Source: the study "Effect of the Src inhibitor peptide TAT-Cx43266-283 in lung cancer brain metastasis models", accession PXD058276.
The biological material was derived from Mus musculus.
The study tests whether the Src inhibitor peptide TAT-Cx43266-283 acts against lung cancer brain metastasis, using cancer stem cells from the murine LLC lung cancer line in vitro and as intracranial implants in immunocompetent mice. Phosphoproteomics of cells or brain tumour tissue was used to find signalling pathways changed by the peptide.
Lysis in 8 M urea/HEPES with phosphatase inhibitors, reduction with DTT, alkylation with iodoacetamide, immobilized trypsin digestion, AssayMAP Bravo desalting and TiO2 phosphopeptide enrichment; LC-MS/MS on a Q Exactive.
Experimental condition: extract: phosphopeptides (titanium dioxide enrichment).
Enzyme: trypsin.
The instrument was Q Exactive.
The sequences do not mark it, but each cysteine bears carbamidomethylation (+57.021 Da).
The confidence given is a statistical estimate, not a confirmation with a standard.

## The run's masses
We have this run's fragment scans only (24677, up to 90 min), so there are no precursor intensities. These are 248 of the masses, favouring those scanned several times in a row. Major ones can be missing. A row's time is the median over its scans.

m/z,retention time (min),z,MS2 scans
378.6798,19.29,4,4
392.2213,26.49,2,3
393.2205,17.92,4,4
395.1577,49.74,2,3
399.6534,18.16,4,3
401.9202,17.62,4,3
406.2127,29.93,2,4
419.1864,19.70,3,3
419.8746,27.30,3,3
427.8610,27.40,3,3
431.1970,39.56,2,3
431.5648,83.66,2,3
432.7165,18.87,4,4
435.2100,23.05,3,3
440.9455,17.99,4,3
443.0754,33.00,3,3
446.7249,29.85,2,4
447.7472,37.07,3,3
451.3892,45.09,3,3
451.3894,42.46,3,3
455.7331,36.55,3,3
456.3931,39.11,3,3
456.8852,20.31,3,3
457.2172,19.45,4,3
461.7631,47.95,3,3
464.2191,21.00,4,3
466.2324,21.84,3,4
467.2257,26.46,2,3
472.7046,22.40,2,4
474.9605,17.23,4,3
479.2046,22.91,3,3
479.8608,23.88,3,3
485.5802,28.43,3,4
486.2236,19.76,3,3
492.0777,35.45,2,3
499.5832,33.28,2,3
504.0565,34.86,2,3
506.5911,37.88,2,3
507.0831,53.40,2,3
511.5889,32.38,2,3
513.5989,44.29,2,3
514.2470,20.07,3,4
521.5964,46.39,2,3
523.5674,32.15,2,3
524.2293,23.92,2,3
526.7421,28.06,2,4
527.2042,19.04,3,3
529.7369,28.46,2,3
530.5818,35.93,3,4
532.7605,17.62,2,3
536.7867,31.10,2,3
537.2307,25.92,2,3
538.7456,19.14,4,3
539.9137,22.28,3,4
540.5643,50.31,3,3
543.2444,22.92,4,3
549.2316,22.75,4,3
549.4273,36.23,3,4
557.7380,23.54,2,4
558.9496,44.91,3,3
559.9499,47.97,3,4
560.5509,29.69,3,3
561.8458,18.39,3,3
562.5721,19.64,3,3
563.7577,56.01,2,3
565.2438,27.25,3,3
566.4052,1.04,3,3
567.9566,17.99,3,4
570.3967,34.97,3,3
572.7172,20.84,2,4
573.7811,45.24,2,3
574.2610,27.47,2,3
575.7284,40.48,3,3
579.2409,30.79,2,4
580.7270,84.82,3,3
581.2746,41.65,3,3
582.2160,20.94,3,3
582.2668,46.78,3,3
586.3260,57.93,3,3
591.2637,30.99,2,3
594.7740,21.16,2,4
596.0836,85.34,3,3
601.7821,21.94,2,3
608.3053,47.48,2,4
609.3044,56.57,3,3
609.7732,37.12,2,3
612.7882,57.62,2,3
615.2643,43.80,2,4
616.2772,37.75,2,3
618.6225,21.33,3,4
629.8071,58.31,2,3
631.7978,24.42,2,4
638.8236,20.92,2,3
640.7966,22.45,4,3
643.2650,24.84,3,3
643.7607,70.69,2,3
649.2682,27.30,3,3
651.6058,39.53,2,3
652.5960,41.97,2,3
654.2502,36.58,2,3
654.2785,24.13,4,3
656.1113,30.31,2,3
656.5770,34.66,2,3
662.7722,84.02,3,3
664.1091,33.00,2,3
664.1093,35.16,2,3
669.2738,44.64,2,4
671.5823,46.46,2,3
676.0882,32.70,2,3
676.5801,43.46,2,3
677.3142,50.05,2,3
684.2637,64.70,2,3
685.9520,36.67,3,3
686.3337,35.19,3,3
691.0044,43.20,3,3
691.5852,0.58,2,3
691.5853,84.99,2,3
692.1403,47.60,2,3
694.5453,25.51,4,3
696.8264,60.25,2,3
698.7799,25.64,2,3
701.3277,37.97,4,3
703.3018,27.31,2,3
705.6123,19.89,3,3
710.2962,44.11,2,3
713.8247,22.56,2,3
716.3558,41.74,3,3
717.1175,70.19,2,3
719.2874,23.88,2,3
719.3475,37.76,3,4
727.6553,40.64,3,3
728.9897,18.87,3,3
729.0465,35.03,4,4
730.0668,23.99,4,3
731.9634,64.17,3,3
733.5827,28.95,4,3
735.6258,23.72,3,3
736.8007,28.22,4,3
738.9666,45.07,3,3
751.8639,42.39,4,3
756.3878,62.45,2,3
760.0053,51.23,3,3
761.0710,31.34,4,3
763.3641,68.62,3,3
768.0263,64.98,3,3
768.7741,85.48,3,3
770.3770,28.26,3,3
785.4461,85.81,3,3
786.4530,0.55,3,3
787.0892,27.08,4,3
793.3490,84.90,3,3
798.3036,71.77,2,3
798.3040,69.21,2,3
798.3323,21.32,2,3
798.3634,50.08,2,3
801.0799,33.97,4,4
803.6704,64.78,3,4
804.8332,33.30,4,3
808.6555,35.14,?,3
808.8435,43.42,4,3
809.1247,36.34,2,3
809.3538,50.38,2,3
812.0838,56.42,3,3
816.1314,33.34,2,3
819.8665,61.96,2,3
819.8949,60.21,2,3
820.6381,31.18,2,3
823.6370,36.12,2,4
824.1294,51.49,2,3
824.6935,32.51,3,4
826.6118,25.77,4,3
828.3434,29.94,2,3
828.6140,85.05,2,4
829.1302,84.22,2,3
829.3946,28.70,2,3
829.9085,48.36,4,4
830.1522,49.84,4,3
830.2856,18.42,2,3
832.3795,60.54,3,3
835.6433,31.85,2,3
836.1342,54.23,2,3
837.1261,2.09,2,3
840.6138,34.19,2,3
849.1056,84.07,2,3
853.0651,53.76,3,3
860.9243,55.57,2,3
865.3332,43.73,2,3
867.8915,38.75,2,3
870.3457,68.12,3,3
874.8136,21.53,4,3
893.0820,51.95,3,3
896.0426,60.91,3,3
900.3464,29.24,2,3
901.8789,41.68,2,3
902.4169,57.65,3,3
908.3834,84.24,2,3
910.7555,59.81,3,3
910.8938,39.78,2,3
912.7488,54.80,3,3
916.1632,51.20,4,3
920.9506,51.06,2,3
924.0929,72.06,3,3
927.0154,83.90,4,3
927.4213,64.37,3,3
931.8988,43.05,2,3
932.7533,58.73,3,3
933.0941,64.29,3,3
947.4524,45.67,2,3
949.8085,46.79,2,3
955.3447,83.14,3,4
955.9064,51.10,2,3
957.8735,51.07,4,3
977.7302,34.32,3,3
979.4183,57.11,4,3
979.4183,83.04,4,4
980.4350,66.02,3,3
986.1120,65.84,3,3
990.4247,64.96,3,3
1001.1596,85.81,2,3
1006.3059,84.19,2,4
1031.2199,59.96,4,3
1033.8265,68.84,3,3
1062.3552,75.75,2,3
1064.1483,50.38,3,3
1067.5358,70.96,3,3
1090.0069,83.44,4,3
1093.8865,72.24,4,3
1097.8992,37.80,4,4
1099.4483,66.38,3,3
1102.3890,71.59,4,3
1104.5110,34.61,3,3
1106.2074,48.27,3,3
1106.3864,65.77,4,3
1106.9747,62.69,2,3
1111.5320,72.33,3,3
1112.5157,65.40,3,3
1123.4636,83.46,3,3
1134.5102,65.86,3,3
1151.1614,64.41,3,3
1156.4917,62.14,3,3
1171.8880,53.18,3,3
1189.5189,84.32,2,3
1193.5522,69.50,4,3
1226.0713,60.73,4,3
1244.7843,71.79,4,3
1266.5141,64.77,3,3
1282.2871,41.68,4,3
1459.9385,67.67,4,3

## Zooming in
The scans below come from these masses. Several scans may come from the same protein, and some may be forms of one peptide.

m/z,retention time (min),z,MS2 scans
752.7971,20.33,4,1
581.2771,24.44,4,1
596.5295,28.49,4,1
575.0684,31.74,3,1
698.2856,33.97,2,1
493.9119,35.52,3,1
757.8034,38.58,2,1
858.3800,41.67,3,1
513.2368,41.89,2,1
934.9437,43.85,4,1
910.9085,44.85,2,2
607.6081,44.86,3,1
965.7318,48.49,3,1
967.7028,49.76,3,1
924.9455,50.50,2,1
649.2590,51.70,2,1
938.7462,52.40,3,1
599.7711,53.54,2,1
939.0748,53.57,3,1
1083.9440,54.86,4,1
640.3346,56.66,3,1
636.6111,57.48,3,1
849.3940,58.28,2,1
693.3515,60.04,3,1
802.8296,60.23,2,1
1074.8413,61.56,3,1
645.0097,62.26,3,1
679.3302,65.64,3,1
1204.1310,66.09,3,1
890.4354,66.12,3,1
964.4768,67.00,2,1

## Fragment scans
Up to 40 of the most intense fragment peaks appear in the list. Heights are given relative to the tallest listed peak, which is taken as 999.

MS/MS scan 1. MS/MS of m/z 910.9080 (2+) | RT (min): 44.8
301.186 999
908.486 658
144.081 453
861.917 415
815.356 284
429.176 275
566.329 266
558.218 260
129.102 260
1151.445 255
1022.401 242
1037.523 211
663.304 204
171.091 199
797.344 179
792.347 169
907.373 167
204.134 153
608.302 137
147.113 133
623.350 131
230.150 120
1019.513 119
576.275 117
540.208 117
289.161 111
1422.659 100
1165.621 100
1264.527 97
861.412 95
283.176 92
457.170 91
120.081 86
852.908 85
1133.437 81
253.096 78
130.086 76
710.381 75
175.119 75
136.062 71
Possible sequences:
1) (-17.03)-QESFT(+79.97)KEPTSGPPAPGK, 50%
2) (-17.03)-QES(+79.97)FTKEPTSGPPAPGK, 45%
Source protein: Centrosomal protein of 170 kDa protein B (Cep170b, Q80U49)
Matched peaks (top candidate): {"y1+ +K": 147.113, "y2+ +G": 204.134, "y3+ +P": 301.186, "y6+ +PPA": 566.329, "y7+ +G": 623.350, "y8+ +S": 710.381, "y10+ +PT": 908.486, "y11+ +E": 1037.523, "y12+ +K": 1165.621, "y1-H2O+": 129.102, "y1-NH3+": 130.086, "y3-H2O+": 283.176, "y11-H2O+": 1019.513, "b4-H2O+": 457.170, "b5-H3PO4+": 558.218, "b7-H3PO4+": 815.356, "b14-H3PO4+": 1422.659, "precursor-H3PO4++": 861.917, "imm. F": 120.081}

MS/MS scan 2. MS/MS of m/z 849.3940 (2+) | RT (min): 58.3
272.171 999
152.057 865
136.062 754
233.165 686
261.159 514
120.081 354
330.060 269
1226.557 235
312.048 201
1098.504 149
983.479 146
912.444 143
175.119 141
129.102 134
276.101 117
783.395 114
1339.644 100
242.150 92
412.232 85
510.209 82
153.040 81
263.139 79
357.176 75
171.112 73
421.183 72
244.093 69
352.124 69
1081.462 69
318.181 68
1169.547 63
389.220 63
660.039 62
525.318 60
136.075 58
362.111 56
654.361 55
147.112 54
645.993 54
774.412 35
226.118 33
Possible sequences:
1) IFLGADAEEEIGT(+79.97)PR, 99%
Source protein: Retinoblastoma-like protein 1 (Rbl1, Q64701)
Matched peaks: {"y1+ +R": 175.119, "y2+ +P": 272.171, "y4+ +GT(+79.97)": 510.209, "y9+": 1081.462, "b2+ +IF": 261.159, "y4-H3PO4+": 412.232, "y5-H3PO4+": 525.318, "y6-H3PO4+": 654.361, "y7-H3PO4+": 783.395, "y8-H3PO4+": 912.444, "y9-H3PO4+": 983.479, "y10-H3PO4+": 1098.504, "y11-H3PO4+": 1169.547, "y12-H3PO4+": 1226.557, "y13-H3PO4+": 1339.644, "a2+": 233.165, "LG internal": 171.112, "LGA internal": 242.150, "GAD internal": 244.093, "FLG internal": 318.181, "IGT(+79.97) internal": 352.124, "LGAD internal": 357.176, "FLGA internal": 389.220, "imm. F": 120.081}

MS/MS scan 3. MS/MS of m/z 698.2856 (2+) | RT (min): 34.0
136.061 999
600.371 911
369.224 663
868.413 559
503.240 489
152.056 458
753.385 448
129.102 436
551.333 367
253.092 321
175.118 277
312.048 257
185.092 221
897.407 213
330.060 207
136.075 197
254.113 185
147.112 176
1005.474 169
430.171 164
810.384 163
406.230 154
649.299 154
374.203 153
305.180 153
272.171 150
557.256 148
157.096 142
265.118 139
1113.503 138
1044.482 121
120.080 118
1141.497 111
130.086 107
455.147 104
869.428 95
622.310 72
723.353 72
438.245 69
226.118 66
Possible sequences:
1) SPS(+79.97)FSSTSETSAK, 98%
Source protein: Trafficking protein particle complex subunit 12 (Trappc12, Q8K2L8)
Matched peaks: {"y1+ +K": 147.112, "y3+ +SA": 305.180, "y4+ +T": 406.230, "y6+ +SE": 622.310, "y7+ +T": 723.353, "y8+ +S": 810.384, "y9+ +S": 897.407, "y10+ +F": 1044.482, "b2+ +SP": 185.092, "y1-H2O+": 129.102, "y1-NH3+": 130.086, "y11-H3PO4+": 1113.503, "y11-H3PO4++": 557.256, "b3-H3PO4+": 254.113, "a2+": 157.096, "precursor-H3PO4++": 649.299, "imm. F": 120.080}

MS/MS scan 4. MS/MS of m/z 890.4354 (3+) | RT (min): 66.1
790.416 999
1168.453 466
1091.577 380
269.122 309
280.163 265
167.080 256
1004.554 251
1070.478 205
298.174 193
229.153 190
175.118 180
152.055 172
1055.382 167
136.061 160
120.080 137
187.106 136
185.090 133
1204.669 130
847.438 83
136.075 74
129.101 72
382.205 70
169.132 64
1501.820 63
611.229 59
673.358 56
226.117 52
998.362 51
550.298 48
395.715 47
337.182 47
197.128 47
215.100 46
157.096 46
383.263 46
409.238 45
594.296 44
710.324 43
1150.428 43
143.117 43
Possible sequences:
1) RSSEAS(+79.97)QGDGLPSLLSLTPVQQYR, 30%
2) RSS(+79.97)EASQGDGLPSLLSLTPVQQYR, 30%
3) RS(+79.97)SEASQGDGLPSLLSLTPVQQYR, 30%
Source protein: Transcriptional activator GLI3 (Gli3, Q61602)
Matched peaks (top candidate): {"y1+ +R": 175.118, "y4+ +QQY": 594.296, "y6+ +PV": 790.416, "y6++": 395.715, "y8+ +LT": 1004.554, "y9+ +S": 1091.577, "y10+ +L": 1204.669, "y13+ +PSL": 1501.820, "b9+": 998.362, "b10+ +G": 1055.382, "b11+ +L": 1168.453, "b11-H3PO4+": 1070.478, "b11-H2O+": 1150.428, "PS-CO internal": 157.096, "PS-H2O internal": 167.080, "PV-CO internal": 169.132, "PS internal": 185.090, "PV internal": 197.128, "LPS-H2O internal": 280.163, "LPS internal": 298.174, "imm. Y": 136.075}

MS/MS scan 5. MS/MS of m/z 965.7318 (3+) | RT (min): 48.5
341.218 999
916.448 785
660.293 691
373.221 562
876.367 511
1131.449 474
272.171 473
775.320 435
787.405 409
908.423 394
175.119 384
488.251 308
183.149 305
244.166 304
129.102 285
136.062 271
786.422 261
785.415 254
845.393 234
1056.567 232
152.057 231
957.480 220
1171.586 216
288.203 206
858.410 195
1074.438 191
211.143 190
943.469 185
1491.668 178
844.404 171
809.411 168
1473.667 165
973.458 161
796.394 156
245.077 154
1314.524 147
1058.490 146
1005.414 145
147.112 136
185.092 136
Possible sequences:
1) LPSSTDKEVVDTLS(+79.97)NGS(+79.97)ETDGDDTPR, 75%
2) LPSSTDKEVVDT(+79.97)LSNGS(+79.97)ETDGDDTPR, 25%
Source protein: Trafficking protein particle complex subunit 12 (Trappc12, Q8K2L8)
Matched peaks (top candidate): {"y1+ +R": 175.119, "y2+ +P": 272.171, "y3+ +T": 373.221, "y4+ +D": 488.251, "y6+ +GD": 660.293, "y7+ +D": 775.320, "y8+ +T": 876.367, "y9+ +E": 1005.414, "b2+ +LP": 211.143, "b8+": 858.410, "b9+ +V": 957.480, "b10+ +V": 1056.567, "b11+ +D": 1171.586, "y10-H3PO4+": 1074.438, "y11-H3PO4+": 1131.449, "a2+": 183.149, "PS internal": 185.092}

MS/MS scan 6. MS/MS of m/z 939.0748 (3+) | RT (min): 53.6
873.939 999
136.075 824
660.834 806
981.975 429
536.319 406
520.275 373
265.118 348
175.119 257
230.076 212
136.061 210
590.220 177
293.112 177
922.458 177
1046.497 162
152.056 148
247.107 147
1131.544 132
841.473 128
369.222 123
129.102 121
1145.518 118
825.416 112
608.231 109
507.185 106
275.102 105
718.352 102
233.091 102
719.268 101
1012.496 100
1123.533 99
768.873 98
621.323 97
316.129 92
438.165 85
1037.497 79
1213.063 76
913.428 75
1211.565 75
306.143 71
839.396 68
Possible sequences:
1) EYYSTESEPLT(+79.97)N(+0.98)GGQRPSSDTFLR, 90%
Source protein: Bridge-like lipid transfer protein family member 3B (Bltp3b, A2RSJ4)
Matched peaks: {"y1+ +R": 175.119, "y4+ +TFL": 536.319, "y7+ +SSD": 825.416, "y8+ +P": 922.458, "y12++": 660.834, "y13++ +N(+0.98)": 718.352, "b2+ +EY": 293.112, "y19-H3PO4++": 1037.497, "y21-H3PO4++": 1131.544, "y22-H3PO4++": 1213.063, "b2-H2O+": 275.102, "b3-H2O+": 438.165, "a2+": 265.118, "N(+0.98)GG internal": 230.076, "PLT(+79.97)N(+0.98) internal": 507.185, "imm. Y": 136.075}

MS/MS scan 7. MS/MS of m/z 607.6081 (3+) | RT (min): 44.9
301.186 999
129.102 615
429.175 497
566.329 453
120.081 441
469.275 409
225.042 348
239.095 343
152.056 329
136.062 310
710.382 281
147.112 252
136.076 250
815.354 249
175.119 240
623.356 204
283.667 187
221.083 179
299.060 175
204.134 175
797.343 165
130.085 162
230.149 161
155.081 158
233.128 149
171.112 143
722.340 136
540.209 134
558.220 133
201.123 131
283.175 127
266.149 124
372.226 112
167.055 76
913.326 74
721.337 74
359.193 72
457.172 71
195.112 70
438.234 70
Possible sequences:
1) (-17.03)-QES(+79.97)FTKEPTSGPPAPGK, 65%
2) (-17.03)-QESFT(+79.97)KEPTSGPPAPGK, 25%
3) (-17.03)-QESFTKEPT(+79.97)SGPPAPGK, 5%
Source protein: Centrosomal protein of 170 kDa protein B (Cep170b, Q80U49)
Matched peaks (top candidate): {"y1+ +K": 147.112, "y2+ +G": 204.134, "y3+ +P": 301.186, "y4+ +A": 372.226, "y5+ +P": 469.275, "y6+ +P": 566.329, "y6++": 283.667, "y7+ +G": 623.356, "y8+ +S": 710.382, "b7+": 913.326, "b7++": 457.172, "y1-H2O+": 129.102, "y1-NH3+": 130.085, "y3-H2O+": 283.175, "b5-H3PO4+": 558.220, "b7-H3PO4+": 815.354, "GP internal": 155.081, "PP internal": 195.112, "TK internal": 230.149, "PPA internal": 266.149, "TKE internal": 359.193, "imm. F": 120.081}

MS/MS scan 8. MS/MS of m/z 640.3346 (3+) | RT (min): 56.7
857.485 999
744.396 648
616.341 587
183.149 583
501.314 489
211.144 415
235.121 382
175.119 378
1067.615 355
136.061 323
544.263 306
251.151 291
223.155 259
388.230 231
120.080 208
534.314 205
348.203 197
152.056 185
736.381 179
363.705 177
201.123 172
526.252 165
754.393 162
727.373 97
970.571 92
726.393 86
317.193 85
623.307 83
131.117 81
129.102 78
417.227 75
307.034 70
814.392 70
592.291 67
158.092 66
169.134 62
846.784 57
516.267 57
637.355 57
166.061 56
Possible sequences:
1) LPHISS(+79.97)HPLLQDLAAAR, 75%
2) LPHIS(+79.97)SHPLLQDLAAAR, 25%
Source protein: Centrosomal protein of 170 kDa protein B (Cep170b, Q80U49)
Matched peaks (top candidate): {"y1+ +R": 175.119, "y3+ +AA": 317.193, "y4+ +A": 388.230, "y5+ +L": 501.314, "y6+ +D": 616.341, "y7+ +Q": 744.396, "y8+ +L": 857.485, "y9+ +L": 970.571, "y10+ +P": 1067.615, "y10++": 534.314, "b2+ +LP": 211.144, "b3+ +H": 348.203, "y1-NH3+": 158.092, "y7-H2O+": 726.393, "y7-NH3+": 727.373, "y12-H3PO4++": 637.355, "b7-H3PO4+": 754.393, "a2+": 183.149, "IS internal": 201.123, "HI-CO internal": 223.155, "PH internal": 235.121, "HI internal": 251.151}

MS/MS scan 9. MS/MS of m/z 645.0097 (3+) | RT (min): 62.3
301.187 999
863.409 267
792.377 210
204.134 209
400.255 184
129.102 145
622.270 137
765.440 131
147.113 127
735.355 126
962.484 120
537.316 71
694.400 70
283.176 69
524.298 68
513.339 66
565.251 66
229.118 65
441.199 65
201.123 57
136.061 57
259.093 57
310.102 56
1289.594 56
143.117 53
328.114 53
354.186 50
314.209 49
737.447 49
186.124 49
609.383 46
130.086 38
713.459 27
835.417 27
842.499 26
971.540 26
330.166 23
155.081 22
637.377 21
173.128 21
Possible sequences:
1) RGS(+79.97)ALGIGAVEESLIVPGK, 99%
Source protein: Rap1 GTPase-activating protein (Rap1gap, A2ALS7)
Matched peaks: {"y1+ +K": 147.113, "y2+ +G": 204.134, "y3+ +P": 301.187, "y4+ +V": 400.255, "y5+ +I": 513.339, "y7+ +SL": 713.459, "y8+ +E": 842.499, "y9+ +E": 971.540, "b5+": 565.251, "b6+ +G": 622.270, "b7+ +I": 735.355, "b8+ +G": 792.377, "b9+ +A": 863.409, "b10+ +V": 962.484, "y1-H2O+": 129.102, "y1-NH3+": 130.086, "y2-H2O+": 186.124, "y3-H2O+": 283.176, "b4-H3PO4+": 354.186, "b6-H3PO4+": 524.298, "b7-H3PO4+": 637.377, "b8-H3PO4+": 694.400, "b9-H3PO4+": 765.440, "b13-H2O+": 1289.594, "a9+": 835.417, "PG internal": 155.081, "SL-CO internal": 173.128, "SL internal": 201.123, "VE internal": 229.118, "EE internal": 259.093, "SLI internal": 314.209, "ESL internal": 330.166}

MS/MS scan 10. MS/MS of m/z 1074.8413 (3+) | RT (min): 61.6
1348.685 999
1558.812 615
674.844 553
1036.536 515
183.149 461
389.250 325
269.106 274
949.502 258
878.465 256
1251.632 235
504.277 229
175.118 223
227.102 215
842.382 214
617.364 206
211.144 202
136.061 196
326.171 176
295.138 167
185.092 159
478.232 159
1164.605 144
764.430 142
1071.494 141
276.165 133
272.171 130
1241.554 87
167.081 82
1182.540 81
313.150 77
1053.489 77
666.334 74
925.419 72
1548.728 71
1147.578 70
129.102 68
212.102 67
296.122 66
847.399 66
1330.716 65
Possible sequences:
1) MHSSVTQATQTS(+79.97)PEVPLPSQSANFLDITR, 90%
2) MHSSVTQATQT(+79.97)SPEVPLPSQSANFLDITR, 5%
Source protein: Bridge-like lipid transfer protein family member 3B (Bltp3b, A2RSJ4)
Matched peaks (top candidate): {"y1+ +R": 175.118, "y2+ +T": 276.165, "y3+ +I": 389.250, "y4+ +D": 504.277, "y5+ +L": 617.364, "y6+ +F": 764.430, "y7+ +N": 878.465, "y8+ +A": 949.502, "y9+ +S": 1036.536, "y10+ +Q": 1164.605, "y11+ +S": 1251.632, "y12+ +P": 1348.685, "y12++": 674.844, "y14+ +PL": 1558.812, "b2+ +MH": 269.106, "b8+": 842.382, "b10+ +TQ": 1071.494, "y10-NH3+": 1147.578, "y12-NH3++": 666.334, "b9-H2O+": 925.419, "b10-H2O+": 1053.489, "b12-H3PO4+": 1241.554, "PS-H2O internal": 167.081, "PL-CO internal": 183.149, "PS internal": 185.092, "PL internal": 211.144, "PE internal": 227.102, "PSQ-H2O internal": 295.138, "PSQ internal": 313.150, "PEV internal": 326.171}

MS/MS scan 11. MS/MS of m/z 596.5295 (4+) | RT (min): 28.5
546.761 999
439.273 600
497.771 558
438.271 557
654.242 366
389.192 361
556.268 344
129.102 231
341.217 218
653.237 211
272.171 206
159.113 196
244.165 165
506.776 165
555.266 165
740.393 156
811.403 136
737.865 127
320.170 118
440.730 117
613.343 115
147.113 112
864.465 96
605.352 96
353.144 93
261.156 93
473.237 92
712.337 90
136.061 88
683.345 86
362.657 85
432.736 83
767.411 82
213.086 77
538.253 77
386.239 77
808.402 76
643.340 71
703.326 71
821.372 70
Possible sequences:
1) VGGRPDTQPPASHLCRT(+79.97)PDNK, 60%
2) VGGRPDTQPPAS(+79.97)HLCRTPDNK, 30%
Source protein: DNA helicase B (Helb, Q6NVF4)
Matched peaks (top candidate): {"y1+ +K": 147.113, "y2+ +N": 261.156, "y4+ +PD": 473.237, "y5+ +T(+79.97)": 654.242, "b7+": 683.345, "b8+ +Q": 811.403, "y5-H3PO4+": 556.268, "y13-H3PO4++": 737.865, "a2+": 129.102}

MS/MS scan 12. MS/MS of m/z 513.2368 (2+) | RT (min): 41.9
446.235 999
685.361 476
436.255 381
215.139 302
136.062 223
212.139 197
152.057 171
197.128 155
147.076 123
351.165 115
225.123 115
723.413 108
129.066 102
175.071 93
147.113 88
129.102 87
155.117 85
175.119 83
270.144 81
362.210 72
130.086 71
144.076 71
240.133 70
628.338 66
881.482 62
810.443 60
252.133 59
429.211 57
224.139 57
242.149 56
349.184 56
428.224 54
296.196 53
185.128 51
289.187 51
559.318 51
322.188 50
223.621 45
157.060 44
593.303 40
Possible sequences:
1) ELGS(+79.97)LPSSR, 99%
Source protein: Cullin-9 (Cul9, Q80TT8)
Matched peaks: {"y1+ +R": 175.119, "y3+ +SS": 349.184, "y4+ +P": 446.235, "y4++": 223.621, "y5+ +L": 559.318, "y4-H2O+": 428.224, "y4-NH3+": 429.211, "y6-H3PO4+": 628.338, "y7-H3PO4+": 685.361, "b2-H2O+": 225.123, "a2+": 215.139, "SS-CO internal": 147.076, "SS-H2O internal": 157.060, "SS internal": 175.071}

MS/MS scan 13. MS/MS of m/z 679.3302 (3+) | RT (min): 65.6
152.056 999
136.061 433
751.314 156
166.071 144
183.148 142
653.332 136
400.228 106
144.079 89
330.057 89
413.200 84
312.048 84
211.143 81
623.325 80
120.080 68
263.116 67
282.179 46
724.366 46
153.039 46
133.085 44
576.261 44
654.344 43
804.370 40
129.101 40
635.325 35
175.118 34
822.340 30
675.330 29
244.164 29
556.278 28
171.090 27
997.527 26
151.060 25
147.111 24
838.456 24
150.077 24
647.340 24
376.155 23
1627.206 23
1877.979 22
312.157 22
Possible sequences: unknown

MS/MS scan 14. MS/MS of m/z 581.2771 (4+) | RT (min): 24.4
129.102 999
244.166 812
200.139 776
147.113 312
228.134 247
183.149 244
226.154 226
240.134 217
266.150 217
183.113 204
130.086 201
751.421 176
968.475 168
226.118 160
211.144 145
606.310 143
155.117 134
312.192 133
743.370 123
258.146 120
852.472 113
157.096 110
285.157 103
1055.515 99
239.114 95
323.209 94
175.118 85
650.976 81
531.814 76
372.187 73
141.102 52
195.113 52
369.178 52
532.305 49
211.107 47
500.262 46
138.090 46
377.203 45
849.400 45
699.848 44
Possible sequences:
1) NLGSPPKS(+79.97)PTHASPQHTQTEK, 45%
2) NLGS(+79.97)PPKSPTHASPQHTQTEK, 30%
3) NLGSPPKSPTHAS(+79.97)PQHTQTEK, 5%
4) NLGSPPKSPT(+79.97)HASPQHTQTEK, 5%
Source protein: Bridge-like lipid transfer protein family member 3B (Bltp3b, A2RSJ4)
Matched peaks (top candidate): {"y1+ +K": 147.113, "y3+ +TE": 377.203, "y5+ +TQ": 606.310, "y6+ +H": 743.370, "y8+ +PQ": 968.475, "y9+ +S": 1055.515, "y17+++": 650.976, "b2+ +NL": 228.134, "b3+ +G": 285.157, "b4+ +S": 372.187, "y1-H2O+": 129.102, "y1-NH3+": 130.086, "y2-H2O+": 258.146, "b2-NH3+": 211.107, "a2+": 200.139, "PPK internal": 323.209}

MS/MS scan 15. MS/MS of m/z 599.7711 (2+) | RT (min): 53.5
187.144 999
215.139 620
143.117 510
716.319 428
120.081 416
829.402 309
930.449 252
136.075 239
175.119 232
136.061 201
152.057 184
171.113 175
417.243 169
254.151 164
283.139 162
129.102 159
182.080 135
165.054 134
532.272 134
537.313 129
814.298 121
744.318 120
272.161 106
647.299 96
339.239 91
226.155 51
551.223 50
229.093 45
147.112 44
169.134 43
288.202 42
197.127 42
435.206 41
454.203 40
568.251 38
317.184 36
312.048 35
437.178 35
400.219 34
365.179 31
Possible sequences:
1) GLTLS(+79.97)DDLER, 99%
Source protein: Eukaryotic translation initiation factor 5 (Eif5, P59325)
Matched peaks: {"y1+ +R": 175.119, "y3+ +LE": 417.243, "y4+ +D": 532.272, "y5+ +D": 647.299, "y6+ +S(+79.97)": 814.298, "b2+ +GL": 171.113, "b3+ +T": 272.161, "y3-NH3+": 400.219, "y6-H3PO4+": 716.319, "y7-H3PO4+": 829.402, "y8-H3PO4+": 930.449, "b3-H2O+": 254.151, "a2+": 143.117}

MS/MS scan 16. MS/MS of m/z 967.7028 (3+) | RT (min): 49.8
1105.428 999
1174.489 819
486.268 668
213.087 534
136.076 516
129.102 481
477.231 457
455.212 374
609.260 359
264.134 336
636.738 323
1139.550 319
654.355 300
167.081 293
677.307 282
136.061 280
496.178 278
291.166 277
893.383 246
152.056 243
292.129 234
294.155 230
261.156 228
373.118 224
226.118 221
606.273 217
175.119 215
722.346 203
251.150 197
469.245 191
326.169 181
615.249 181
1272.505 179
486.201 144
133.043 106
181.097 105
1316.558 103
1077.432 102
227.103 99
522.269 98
Possible sequences:
1) ASYQETDGYCPDLEPS(+79.97)DSEAEGEGSK, 85%
Source protein: Protein Jade-3 (Jade3, Q6IE82)
Matched peaks: {"y3+ +GSK": 291.166, "y5+ +GE": 477.231, "y6+ +E": 606.273, "y7+ +A": 677.307, "y9+ +SE": 893.383, "y12++ +PS(+79.97)D": 636.738, "y1-H2O+": 129.102, "y11-H3PO4+": 1077.432, "y12-H3PO4+": 1174.489, "PDL internal": 326.169, "CPD internal": 373.118, "PDLE internal": 455.212, "CPDL internal": 486.201, "imm. C(cam)": 133.043, "imm. Y": 136.076}

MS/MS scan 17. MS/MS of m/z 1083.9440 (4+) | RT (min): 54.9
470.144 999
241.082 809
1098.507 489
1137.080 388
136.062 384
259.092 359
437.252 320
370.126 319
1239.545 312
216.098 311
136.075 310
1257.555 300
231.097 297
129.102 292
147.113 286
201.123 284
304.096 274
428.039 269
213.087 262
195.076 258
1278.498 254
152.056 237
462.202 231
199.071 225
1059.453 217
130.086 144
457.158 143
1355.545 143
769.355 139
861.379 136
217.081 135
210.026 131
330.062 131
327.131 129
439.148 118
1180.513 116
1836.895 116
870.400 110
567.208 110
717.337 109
Possible sequences:
1) EEESQPLYHEETIDLGGDEFASEENEPTS(+79.97)EGSHNFGDK, 50%
Source protein: Trafficking protein particle complex subunit 12 (Trappc12, Q8K2L8), if the peptide is right
Matched peaks: {"y1+ +K": 147.113, "y6+": 717.337, "y8+ +GS": 861.379, "y12+": 1355.545, "b2+ +EE": 259.092, "y1-H2O+": 129.102, "y1-NH3+": 130.086, "y12-H3PO4+": 1257.555, "b2-H2O+": 241.082, "b3-H2O+": 370.126, "b4-H2O+": 457.158, "a2+": 231.097, "precursor-H3PO4++++": 1059.453, "PLYHEE internal": 769.355, "imm. Y": 136.075}

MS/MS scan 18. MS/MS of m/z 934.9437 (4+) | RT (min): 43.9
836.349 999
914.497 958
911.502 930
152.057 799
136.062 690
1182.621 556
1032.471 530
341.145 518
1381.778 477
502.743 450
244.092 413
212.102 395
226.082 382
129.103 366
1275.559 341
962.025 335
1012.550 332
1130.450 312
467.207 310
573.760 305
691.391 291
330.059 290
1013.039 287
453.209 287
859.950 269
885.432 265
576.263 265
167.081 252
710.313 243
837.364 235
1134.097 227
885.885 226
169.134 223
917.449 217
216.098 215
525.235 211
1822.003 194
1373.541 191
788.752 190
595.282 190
Possible sequences:
1) ITNHEDGS(+79.97)PVNEPNETTPLTEPEKLPLKEENGK, 90%
Source protein: Neural cell adhesion molecule 2 (Ncam2, O35136)
Matched peaks: {"y5+": 576.263, "y8+ +PLK": 914.497, "y12+": 1381.778, "y12++": 691.391, "y16+": 1822.003, "y16++": 911.502, "y17++ +T": 962.025, "y18++ +T": 1012.550, "y20++ +NE": 1134.097, "y21++ +P": 1182.621, "y21+++": 788.752, "b5+": 595.282, "b6+ +D": 710.313, "b10+": 1130.450, "b12+ +NE": 1373.541, "y1-H2O+": 129.103, "b8-H3PO4+": 836.349, "b9-H3PO4++": 467.207, "b10-H3PO4+": 1032.471, "b11-H3PO4++": 573.760, "b12-H3PO4+": 1275.559, "PN internal": 212.102, "TN internal": 216.098, "NE-H2O internal": 226.082, "NE internal": 244.092, "NEP internal": 341.145}

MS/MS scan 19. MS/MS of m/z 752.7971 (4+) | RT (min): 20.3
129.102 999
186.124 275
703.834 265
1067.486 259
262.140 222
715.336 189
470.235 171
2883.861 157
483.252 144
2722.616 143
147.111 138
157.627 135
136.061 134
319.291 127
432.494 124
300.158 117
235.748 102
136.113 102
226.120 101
Possible sequences:
1) KGS(+79.97)LDS(+79.97)DNDDEKDPQHSSNATHHADK, 90%
Source protein: Anion exchange protein (Slc4a4, E9Q8N8)
Matched peaks: {"y1+ +K": 147.111, "y2+ +D": 262.140, "y4+ +HA": 470.235, "y10+": 1067.486, "y13++ +PQH": 715.336, "b2+ +KG": 186.124, "y1-H2O+": 129.102, "b5-H3PO4+": 483.252}

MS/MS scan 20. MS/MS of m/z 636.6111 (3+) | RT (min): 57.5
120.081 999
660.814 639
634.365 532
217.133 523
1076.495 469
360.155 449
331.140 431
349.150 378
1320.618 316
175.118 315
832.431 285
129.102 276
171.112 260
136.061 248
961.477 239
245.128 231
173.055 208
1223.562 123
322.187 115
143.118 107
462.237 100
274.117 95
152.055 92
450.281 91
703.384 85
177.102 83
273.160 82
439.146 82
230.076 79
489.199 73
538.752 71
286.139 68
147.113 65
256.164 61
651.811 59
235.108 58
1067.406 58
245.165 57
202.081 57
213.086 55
Possible sequences:
1) IGDGFPFDEES(+79.97)PSKFR, 99%
Source protein: DNA helicase B (Helb, Q6NVF4)
Matched peaks: {"y1+ +R": 175.118, "y2+ +F": 322.187, "y3+ +K": 450.281, "y5+ +PS": 634.365, "b2+ +IG": 171.112, "b3+ +D": 286.139, "y3-NH3++": 217.133, "y6-H3PO4+": 703.384, "y7-H3PO4+": 832.431, "y8-H3PO4+": 961.477, "y9-H3PO4+": 1076.495, "y9-H3PO4++": 538.752, "y10-H3PO4+": 1223.562, "y11-H3PO4+": 1320.618, "y11-H3PO4++": 660.814, "a2+": 143.118, "GD internal": 173.055, "GDG internal": 230.076, "FP internal": 245.128, "PFD internal": 360.155, "PFDE internal": 489.199, "imm. F": 120.081}

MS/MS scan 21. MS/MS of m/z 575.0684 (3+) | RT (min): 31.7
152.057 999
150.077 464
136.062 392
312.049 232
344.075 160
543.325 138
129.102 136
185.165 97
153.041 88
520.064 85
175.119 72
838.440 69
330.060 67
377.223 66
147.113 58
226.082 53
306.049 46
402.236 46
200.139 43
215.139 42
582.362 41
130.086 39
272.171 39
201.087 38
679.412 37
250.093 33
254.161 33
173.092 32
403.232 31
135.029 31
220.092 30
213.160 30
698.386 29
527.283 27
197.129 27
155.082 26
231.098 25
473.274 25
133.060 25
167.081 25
Possible sequences: no peptide assigned

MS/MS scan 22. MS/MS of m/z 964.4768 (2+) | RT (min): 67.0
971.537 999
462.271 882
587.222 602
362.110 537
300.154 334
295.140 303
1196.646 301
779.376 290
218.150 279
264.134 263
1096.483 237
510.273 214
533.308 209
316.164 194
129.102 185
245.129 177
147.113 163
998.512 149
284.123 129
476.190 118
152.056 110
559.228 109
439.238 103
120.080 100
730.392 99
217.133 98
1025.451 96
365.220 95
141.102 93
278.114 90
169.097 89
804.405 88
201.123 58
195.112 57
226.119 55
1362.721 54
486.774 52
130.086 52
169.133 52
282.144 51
Possible sequences:
1) ADLAPPS(+79.97)PQPPMLAPFAK, 99%
Source protein: Transcription initiation factor TFIID subunit 3 (Taf3, Q5HZG4)
Matched peaks: {"y1+ +K": 147.113, "y2+ +A": 218.150, "y3+ +F": 365.220, "y4+ +P": 462.271, "y5+ +A": 533.308, "y9+": 971.537, "y11+ +PQ": 1196.646, "y14++ +PPS(+79.97)": 779.376, "b3+ +ADL": 300.154, "y1-H2O+": 129.102, "y1-NH3+": 130.086, "y2-NH3+": 201.123, "y13-H3PO4+": 1362.721, "y14-H3PO4++": 730.392, "b3-H2O+": 282.144, "AP-CO internal": 141.102, "AP internal": 169.097, "PP internal": 195.112, "PF-CO internal": 217.133, "PQ internal": 226.119, "PF internal": 245.129, "APF internal": 316.164, "PPS(+79.97) internal": 362.110, "PPML internal": 439.238, "PPMLA internal": 510.273, "PPS(+79.97)PQ internal": 587.222, "imm. F": 120.080}

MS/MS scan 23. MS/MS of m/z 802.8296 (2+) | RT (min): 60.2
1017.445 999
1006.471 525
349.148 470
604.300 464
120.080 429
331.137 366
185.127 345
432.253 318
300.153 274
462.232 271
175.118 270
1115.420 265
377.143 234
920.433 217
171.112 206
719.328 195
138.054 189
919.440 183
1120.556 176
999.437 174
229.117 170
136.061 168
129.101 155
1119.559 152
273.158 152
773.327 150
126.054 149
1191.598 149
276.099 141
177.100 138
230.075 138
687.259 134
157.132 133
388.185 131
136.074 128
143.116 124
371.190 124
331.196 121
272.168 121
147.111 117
Compared with scan 20, the neutral mass is about 303.17 Da lighter. The peaks in common include scan 20's b2+. Shifted by that mass: that scan's y3+ to 147.111 (y1+ here), y5+ to 331.196 (y3+ here).
Possible sequences:
1) IGDGFPFDEES(+79.97)PSK, 90%
Source protein: DNA helicase B (Helb, Q6NVF4)
Matched peaks: {"y1+ +K": 147.111, "y3+ +PS": 331.196, "y9+": 1115.420, "b2+ +IG": 171.112, "y1-H2O+": 129.101, "y7-H3PO4+": 773.327, "y9-H3PO4+": 1017.445, "a2+": 143.116, "GDG internal": 230.075, "GDGF internal": 377.143, "imm. F": 120.080}

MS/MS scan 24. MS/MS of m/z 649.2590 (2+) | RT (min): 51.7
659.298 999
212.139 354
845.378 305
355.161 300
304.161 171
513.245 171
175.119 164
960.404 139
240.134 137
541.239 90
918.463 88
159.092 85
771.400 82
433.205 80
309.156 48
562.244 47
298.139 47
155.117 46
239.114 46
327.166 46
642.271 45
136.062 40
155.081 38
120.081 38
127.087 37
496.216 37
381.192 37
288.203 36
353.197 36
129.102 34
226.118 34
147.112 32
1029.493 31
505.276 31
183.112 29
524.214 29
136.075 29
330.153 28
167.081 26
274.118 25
Possible sequences:
1) GS(+79.97)LDWPEEER, 99%
Source protein: Centrosomal protein of 170 kDa protein B (Cep170b, Q80U49)
Matched peaks: {"y1+ +R": 175.119, "y2+ +E": 304.161, "y3+ +E": 433.205, "y4+ +E": 562.244, "y5+ +P": 659.298, "y5++": 330.153, "y6+ +W": 845.378, "y7+ +D": 960.404, "y5-NH3+": 642.271, "b3-H3PO4+": 240.134, "b4-H3PO4+": 355.161, "b5-H3PO4+": 541.239, "imm. W": 159.092}

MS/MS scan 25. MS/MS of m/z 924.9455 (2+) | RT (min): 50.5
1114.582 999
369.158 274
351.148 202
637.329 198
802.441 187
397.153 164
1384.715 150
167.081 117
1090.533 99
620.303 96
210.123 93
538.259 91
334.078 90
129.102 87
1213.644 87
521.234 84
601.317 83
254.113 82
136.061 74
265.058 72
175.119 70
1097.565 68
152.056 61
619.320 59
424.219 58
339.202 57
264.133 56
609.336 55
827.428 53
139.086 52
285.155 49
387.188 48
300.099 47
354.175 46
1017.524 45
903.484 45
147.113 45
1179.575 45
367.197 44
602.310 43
Possible sequences:
1) S(+79.97)PSLGNVPNTPASTISAR, 98%
Source protein: Centrosomal protein of 170 kDa protein B (Cep170b, Q80U49)
Matched peaks: {"y1+ +R": 175.119, "y8+": 802.441, "y9+ +T": 903.484, "y10+ +N": 1017.524, "y11+ +P": 1114.582, "y12+ +V": 1213.644, "y14+ +GN": 1384.715, "b2+ +S(+79.97)P": 265.058, "y11-NH3+": 1097.565, "b2-H3PO4+": 167.081, "b3-H3PO4+": 254.113, "b3-H2O+": 334.078, "b4-H3PO4+": 367.197, "b5-H3PO4+": 424.219, "b6-H3PO4+": 538.259, "b7-H3PO4+": 637.329, "LGN internal": 285.155}

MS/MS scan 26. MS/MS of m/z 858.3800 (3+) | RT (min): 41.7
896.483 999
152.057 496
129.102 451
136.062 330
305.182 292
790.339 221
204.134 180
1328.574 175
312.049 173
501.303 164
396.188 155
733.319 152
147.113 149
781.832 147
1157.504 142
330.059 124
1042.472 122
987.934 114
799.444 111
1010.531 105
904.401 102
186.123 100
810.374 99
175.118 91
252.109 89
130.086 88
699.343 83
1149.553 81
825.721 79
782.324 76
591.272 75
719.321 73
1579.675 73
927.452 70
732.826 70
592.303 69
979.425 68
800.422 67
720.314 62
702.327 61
Possible sequences:
1) DGSTRLS(+79.97)LDDDGNHNPPSNPVTGK, 45%
2) DGS(+79.97)TRLSLDDDGNHNPPSNPVTGK, 35%
3) DGST(+79.97)RLSLDDDGNHNPPSNPVTGK, 15%
Source protein: Bridge-like lipid transfer protein family member 3B (Bltp3b, A2RSJ4)
Matched peaks (top candidate): {"y1+ +K": 147.113, "y2+ +G": 204.134, "y3+ +T": 305.182, "y5+ +PV": 501.303, "y9+": 896.483, "y10+ +N": 1010.531, "y1-H2O+": 129.102, "y1-NH3+": 130.086, "y2-H2O+": 186.123, "b7-H3PO4+": 699.343, "b9-H3PO4+": 927.452, "b10-H3PO4+": 1042.472, "b13-H3PO4+": 1328.574, "b14-H3PO4++": 733.319, "b15-H3PO4+": 1579.675, "b15-H3PO4++": 790.339, "b19-H3PO4++": 987.934, "precursor-H3PO4+++": 825.721, "NH internal": 252.109, "NPPS internal": 396.188}

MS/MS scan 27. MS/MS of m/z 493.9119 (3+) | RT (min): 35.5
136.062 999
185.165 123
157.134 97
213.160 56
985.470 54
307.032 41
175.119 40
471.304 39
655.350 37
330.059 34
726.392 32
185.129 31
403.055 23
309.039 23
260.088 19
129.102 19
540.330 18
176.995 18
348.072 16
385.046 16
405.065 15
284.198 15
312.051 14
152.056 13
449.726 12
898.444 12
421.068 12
Possible sequences:
1) VIAISGDADS(+79.97)PAKR, 99%
Source protein: Retinoblastoma-like protein 1 (Rbl1, Q64701)
Matched peaks: {"y1+ +R": 175.119, "y4+ +PAK": 471.304, "b2+ +VI": 213.160, "b3+ +A": 284.198, "y5-H3PO4+": 540.330, "y6-H3PO4+": 655.350, "y7-H3PO4+": 726.392, "y9-H3PO4+": 898.444, "y9-H3PO4++": 449.726, "y10-H3PO4+": 985.470, "a2+": 185.165, "SGD internal": 260.088}

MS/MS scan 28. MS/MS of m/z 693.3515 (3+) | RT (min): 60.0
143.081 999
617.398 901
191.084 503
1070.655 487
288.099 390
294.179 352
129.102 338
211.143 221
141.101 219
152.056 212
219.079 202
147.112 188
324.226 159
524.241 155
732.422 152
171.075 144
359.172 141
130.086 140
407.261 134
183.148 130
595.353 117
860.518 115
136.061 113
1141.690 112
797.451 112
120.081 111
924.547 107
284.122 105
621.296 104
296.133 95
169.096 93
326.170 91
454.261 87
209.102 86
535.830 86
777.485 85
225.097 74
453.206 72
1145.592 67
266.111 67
Possible sequences:
1) SMS(+79.97)VDLSHAPLKDPLLFK, 90%
2) SMSVDLS(+79.97)HAPLKDPLLFK, 5%
Source protein: Bridge-like lipid transfer protein family member 3B (Bltp3b, A2RSJ4)
Matched peaks (top candidate): {"y1+ +K": 147.112, "y2+ +F": 294.179, "y3+ +L": 407.261, "y5+ +PL": 617.398, "y6+ +D": 732.422, "y7+ +K": 860.518, "y9+ +PL": 1070.655, "y9++": 535.830, "y10+ +A": 1141.690, "y14++": 797.451, "b2+ +SM": 219.079, "y1-H2O+": 129.102, "y1-NH3+": 130.086, "b3-H3PO4+": 288.099, "a2+": 191.084, "AP-CO internal": 141.101, "AP internal": 169.096, "PL-CO internal": 183.148, "HA internal": 209.102, "PL internal": 211.143, "SH internal": 225.097, "SHA internal": 296.133, "PLL internal": 324.226, "DPL internal": 326.170, "DLSH internal": 453.206, "PLKD internal": 454.261, "imm. F": 120.081}

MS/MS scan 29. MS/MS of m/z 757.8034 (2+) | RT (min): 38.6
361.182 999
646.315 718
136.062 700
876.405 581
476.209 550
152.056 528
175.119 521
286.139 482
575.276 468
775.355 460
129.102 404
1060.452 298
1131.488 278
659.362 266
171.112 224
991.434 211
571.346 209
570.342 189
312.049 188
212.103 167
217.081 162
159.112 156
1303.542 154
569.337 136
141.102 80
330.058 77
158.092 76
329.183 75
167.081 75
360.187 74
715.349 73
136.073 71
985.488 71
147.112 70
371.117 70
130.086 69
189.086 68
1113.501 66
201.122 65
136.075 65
Possible sequences:
1) LGDAS(+79.97)DTEAVDGER, 99%
Source protein: Centrosomal protein of 170 kDa protein B (Cep170b, Q80U49)
Matched peaks: {"y1+ +R": 175.119, "y3+ +GE": 361.182, "y4+ +D": 476.209, "y5+ +V": 575.276, "y6+ +A": 646.315, "y7+ +E": 775.355, "y8+ +T": 876.405, "y9+ +D": 991.434, "b2+ +LG": 171.112, "b3+ +D": 286.139, "y1-NH3+": 158.092, "y10-H3PO4+": 1060.452, "y11-H3PO4+": 1131.488, "y13-H3PO4+": 1303.542, "DT-CO internal": 189.086, "DT internal": 217.081}

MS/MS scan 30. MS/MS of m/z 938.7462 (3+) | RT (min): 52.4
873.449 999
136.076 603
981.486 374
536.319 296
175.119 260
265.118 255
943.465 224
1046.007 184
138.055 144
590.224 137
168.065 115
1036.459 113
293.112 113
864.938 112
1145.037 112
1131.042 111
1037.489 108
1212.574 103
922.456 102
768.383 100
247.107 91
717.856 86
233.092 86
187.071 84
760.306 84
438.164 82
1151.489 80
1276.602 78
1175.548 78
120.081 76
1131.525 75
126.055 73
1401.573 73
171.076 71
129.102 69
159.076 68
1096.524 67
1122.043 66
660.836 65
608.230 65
Against scan 6, the neutral mass is about 0.99 Da lighter. Shared peaks include that scan's b2+, y1+, y4+, y8+ and y12++. Shifted by that mass, divided by the ion's charge: scan 6's y13++ to 717.856.
Possible sequences:
1) EYYS(+79.97)TESEPLTNGGQRPSSDTFLR, 95%
Source protein: Bridge-like lipid transfer protein family member 3B (Bltp3b, A2RSJ4)
Matched peaks: {"y1+ +R": 175.119, "y4+ +TFL": 536.319, "y8+": 922.456, "y12++": 660.836, "y13++ +N": 717.856, "y14++ +T": 768.383, "y16++ +PL": 873.449, "y18++ +SE": 981.486, "y19++ +E": 1046.007, "y20++ +T": 1096.524, "b2+ +EY": 293.112, "y16-NH3++": 864.938, "y19-NH3++": 1037.489, "y21-H3PO4++": 1131.042, "y22-H3PO4++": 1212.574, "b3-H2O+": 438.164, "a2+": 265.118, "imm. F": 120.081, "imm. Y": 136.076}

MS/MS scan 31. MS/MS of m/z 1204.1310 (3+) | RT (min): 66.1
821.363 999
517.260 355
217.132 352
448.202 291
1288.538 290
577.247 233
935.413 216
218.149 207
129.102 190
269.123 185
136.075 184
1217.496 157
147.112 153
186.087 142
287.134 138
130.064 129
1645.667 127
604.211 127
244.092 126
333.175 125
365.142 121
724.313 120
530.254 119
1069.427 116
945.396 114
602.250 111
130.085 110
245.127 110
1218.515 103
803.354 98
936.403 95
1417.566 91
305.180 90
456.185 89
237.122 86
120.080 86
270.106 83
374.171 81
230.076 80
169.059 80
Possible sequences:
1) NSYWQCSECDQAGSSDMEAEMAMET(+79.97)LPDGTK via the M+2 peak, 40%
Source protein: PHD finger protein 14 (Phf14, Q9D4H9), if the peptide is right
Matched peaks: {"y1+ +K": 147.112, "y3+ +GT": 305.180, "y5+ +PD": 517.260, "b3+ +NSY": 365.142, "y1-H2O+": 129.102, "y1-NH3+": 130.085, "imm. Y": 136.075}

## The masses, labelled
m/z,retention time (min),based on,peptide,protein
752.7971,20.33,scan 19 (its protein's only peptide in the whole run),KGS(+79.97)LDS(+79.97)DNDDEKDPQHSSNATHHADK,Slc4a4 (rests on one peptide)
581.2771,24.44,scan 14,NLGSPPKS(+79.97)PTHASPQHTQTEK (site uncertain),Bltp3b
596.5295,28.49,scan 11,VGGRPDTQPPASHLCRT(+79.97)PDNK (site uncertain),Helb
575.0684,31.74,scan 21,unknown,-
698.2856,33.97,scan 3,SPS(+79.97)FSSTSETSAK,Trappc12
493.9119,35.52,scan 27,VIAISGDADS(+79.97)PAKR,Rbl1
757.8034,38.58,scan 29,LGDAS(+79.97)DTEAVDGER,Cep170b
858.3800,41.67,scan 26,DGSTRLS(+79.97)LDDDGNHNPPSNPVTGK (site uncertain),Bltp3b
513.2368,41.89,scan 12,ELGS(+79.97)LPSSR,Cul9
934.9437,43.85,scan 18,ITNHEDGS(+79.97)PVNEPNETTPLTEPEKLPLKEENGK,Ncam2
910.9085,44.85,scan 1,(-17.03)-QESFT(+79.97)KEPTSGPPAPGK (site uncertain),Cep170b
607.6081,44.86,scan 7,(-17.03)-QES(+79.97)FTKEPTSGPPAPGK (site uncertain),Cep170b
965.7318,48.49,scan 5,LPSSTDKEVVDTLS(+79.97)NGS(+79.97)ETDGDDTPR (site uncertain),Trappc12
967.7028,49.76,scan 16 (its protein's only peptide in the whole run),ASYQETDGYCPDLEPS(+79.97)DSEAEGEGSK,Jade3 (rests on one peptide)
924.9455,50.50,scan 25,S(+79.97)PSLGNVPNTPASTISAR,Cep170b
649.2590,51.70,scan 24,GS(+79.97)LDWPEEER,Cep170b
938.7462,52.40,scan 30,EYYS(+79.97)TESEPLTNGGQRPSSDTFLR,Bltp3b
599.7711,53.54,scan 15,GLTLS(+79.97)DDLER,Eif5
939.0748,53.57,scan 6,EYYSTESEPLT(+79.97)N(+0.98)GGQRPSSDTFLR,Bltp3b
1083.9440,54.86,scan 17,EEESQPLYHEETIDLGGDEFASEENEPTS(+79.97)EGSHNFGDK (only a guess),"Trappc12, if the peptide is right"
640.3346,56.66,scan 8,LPHISS(+79.97)HPLLQDLAAAR (site uncertain),Cep170b
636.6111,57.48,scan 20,IGDGFPFDEES(+79.97)PSKFR,Helb
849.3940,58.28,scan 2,IFLGADAEEEIGT(+79.97)PR,Rbl1
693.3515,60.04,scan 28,SMS(+79.97)VDLSHAPLKDPLLFK (site uncertain),Bltp3b
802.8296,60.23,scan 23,IGDGFPFDEES(+79.97)PSK,Helb
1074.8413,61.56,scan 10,MHSSVTQATQTS(+79.97)PEVPLPSQSANFLDITR (site uncertain),Bltp3b
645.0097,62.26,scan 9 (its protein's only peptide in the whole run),RGS(+79.97)ALGIGAVEESLIVPGK,Rap1gap (rests on one peptide)
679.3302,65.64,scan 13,unknown,-
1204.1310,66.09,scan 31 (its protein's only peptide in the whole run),NSYWQCSECDQAGSSDMEAEMAMET(+79.97)LPDGTK via the M+2 peak (only a guess),"Phf14, if the peptide is right (rests on one peptide)"
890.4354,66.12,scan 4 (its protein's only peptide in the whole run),RSSEAS(+79.97)QGDGLPSLLSLTPVQQYR (site uncertain),Gli3 (rests on one peptide)
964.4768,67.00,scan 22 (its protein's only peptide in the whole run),ADLAPPS(+79.97)PQPPMLAPFAK,Taf3 (rests on one peptide)

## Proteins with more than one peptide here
- Scans 1, 7, 8, 24, 25 and 29: 5 peptides of Centrosomal protein of 170 kDa protein B (Cep170b, Q80U49). These scans cover residues 860-893, 1031-1040, 1118-1131 and 1347-1364 of its 1574 residues.
- Scans 2 and 27: 2 peptides of Retinoblastoma-like protein 1 (Rbl1, Q64701). These scans cover residues 320-334 and 1027-1040 of its 1063 residues.
- Scans 3 and 5: 2 peptides of Trafficking protein particle complex subunit 12 (Trappc12, Q8K2L8). These scans cover residues 112-137 and 232-244 of its 797 residues. Scan 17 may belong here too.
- Scans 6, 10, 14, 26, 28 and 30: 5 peptides of Bridge-like lipid transfer protein family member 3B (Bltp3b, A2RSJ4). These scans cover residues 411-431, 771-794, 932-949, 1014-1037 and 1389-1417 of its 1457 residues.
- Scans 11, 20 and 23: 3 peptides of DNA helicase B (Helb, Q6NVF4). These scans cover residues 949-969 and 1005-1020 of its 1074 residues.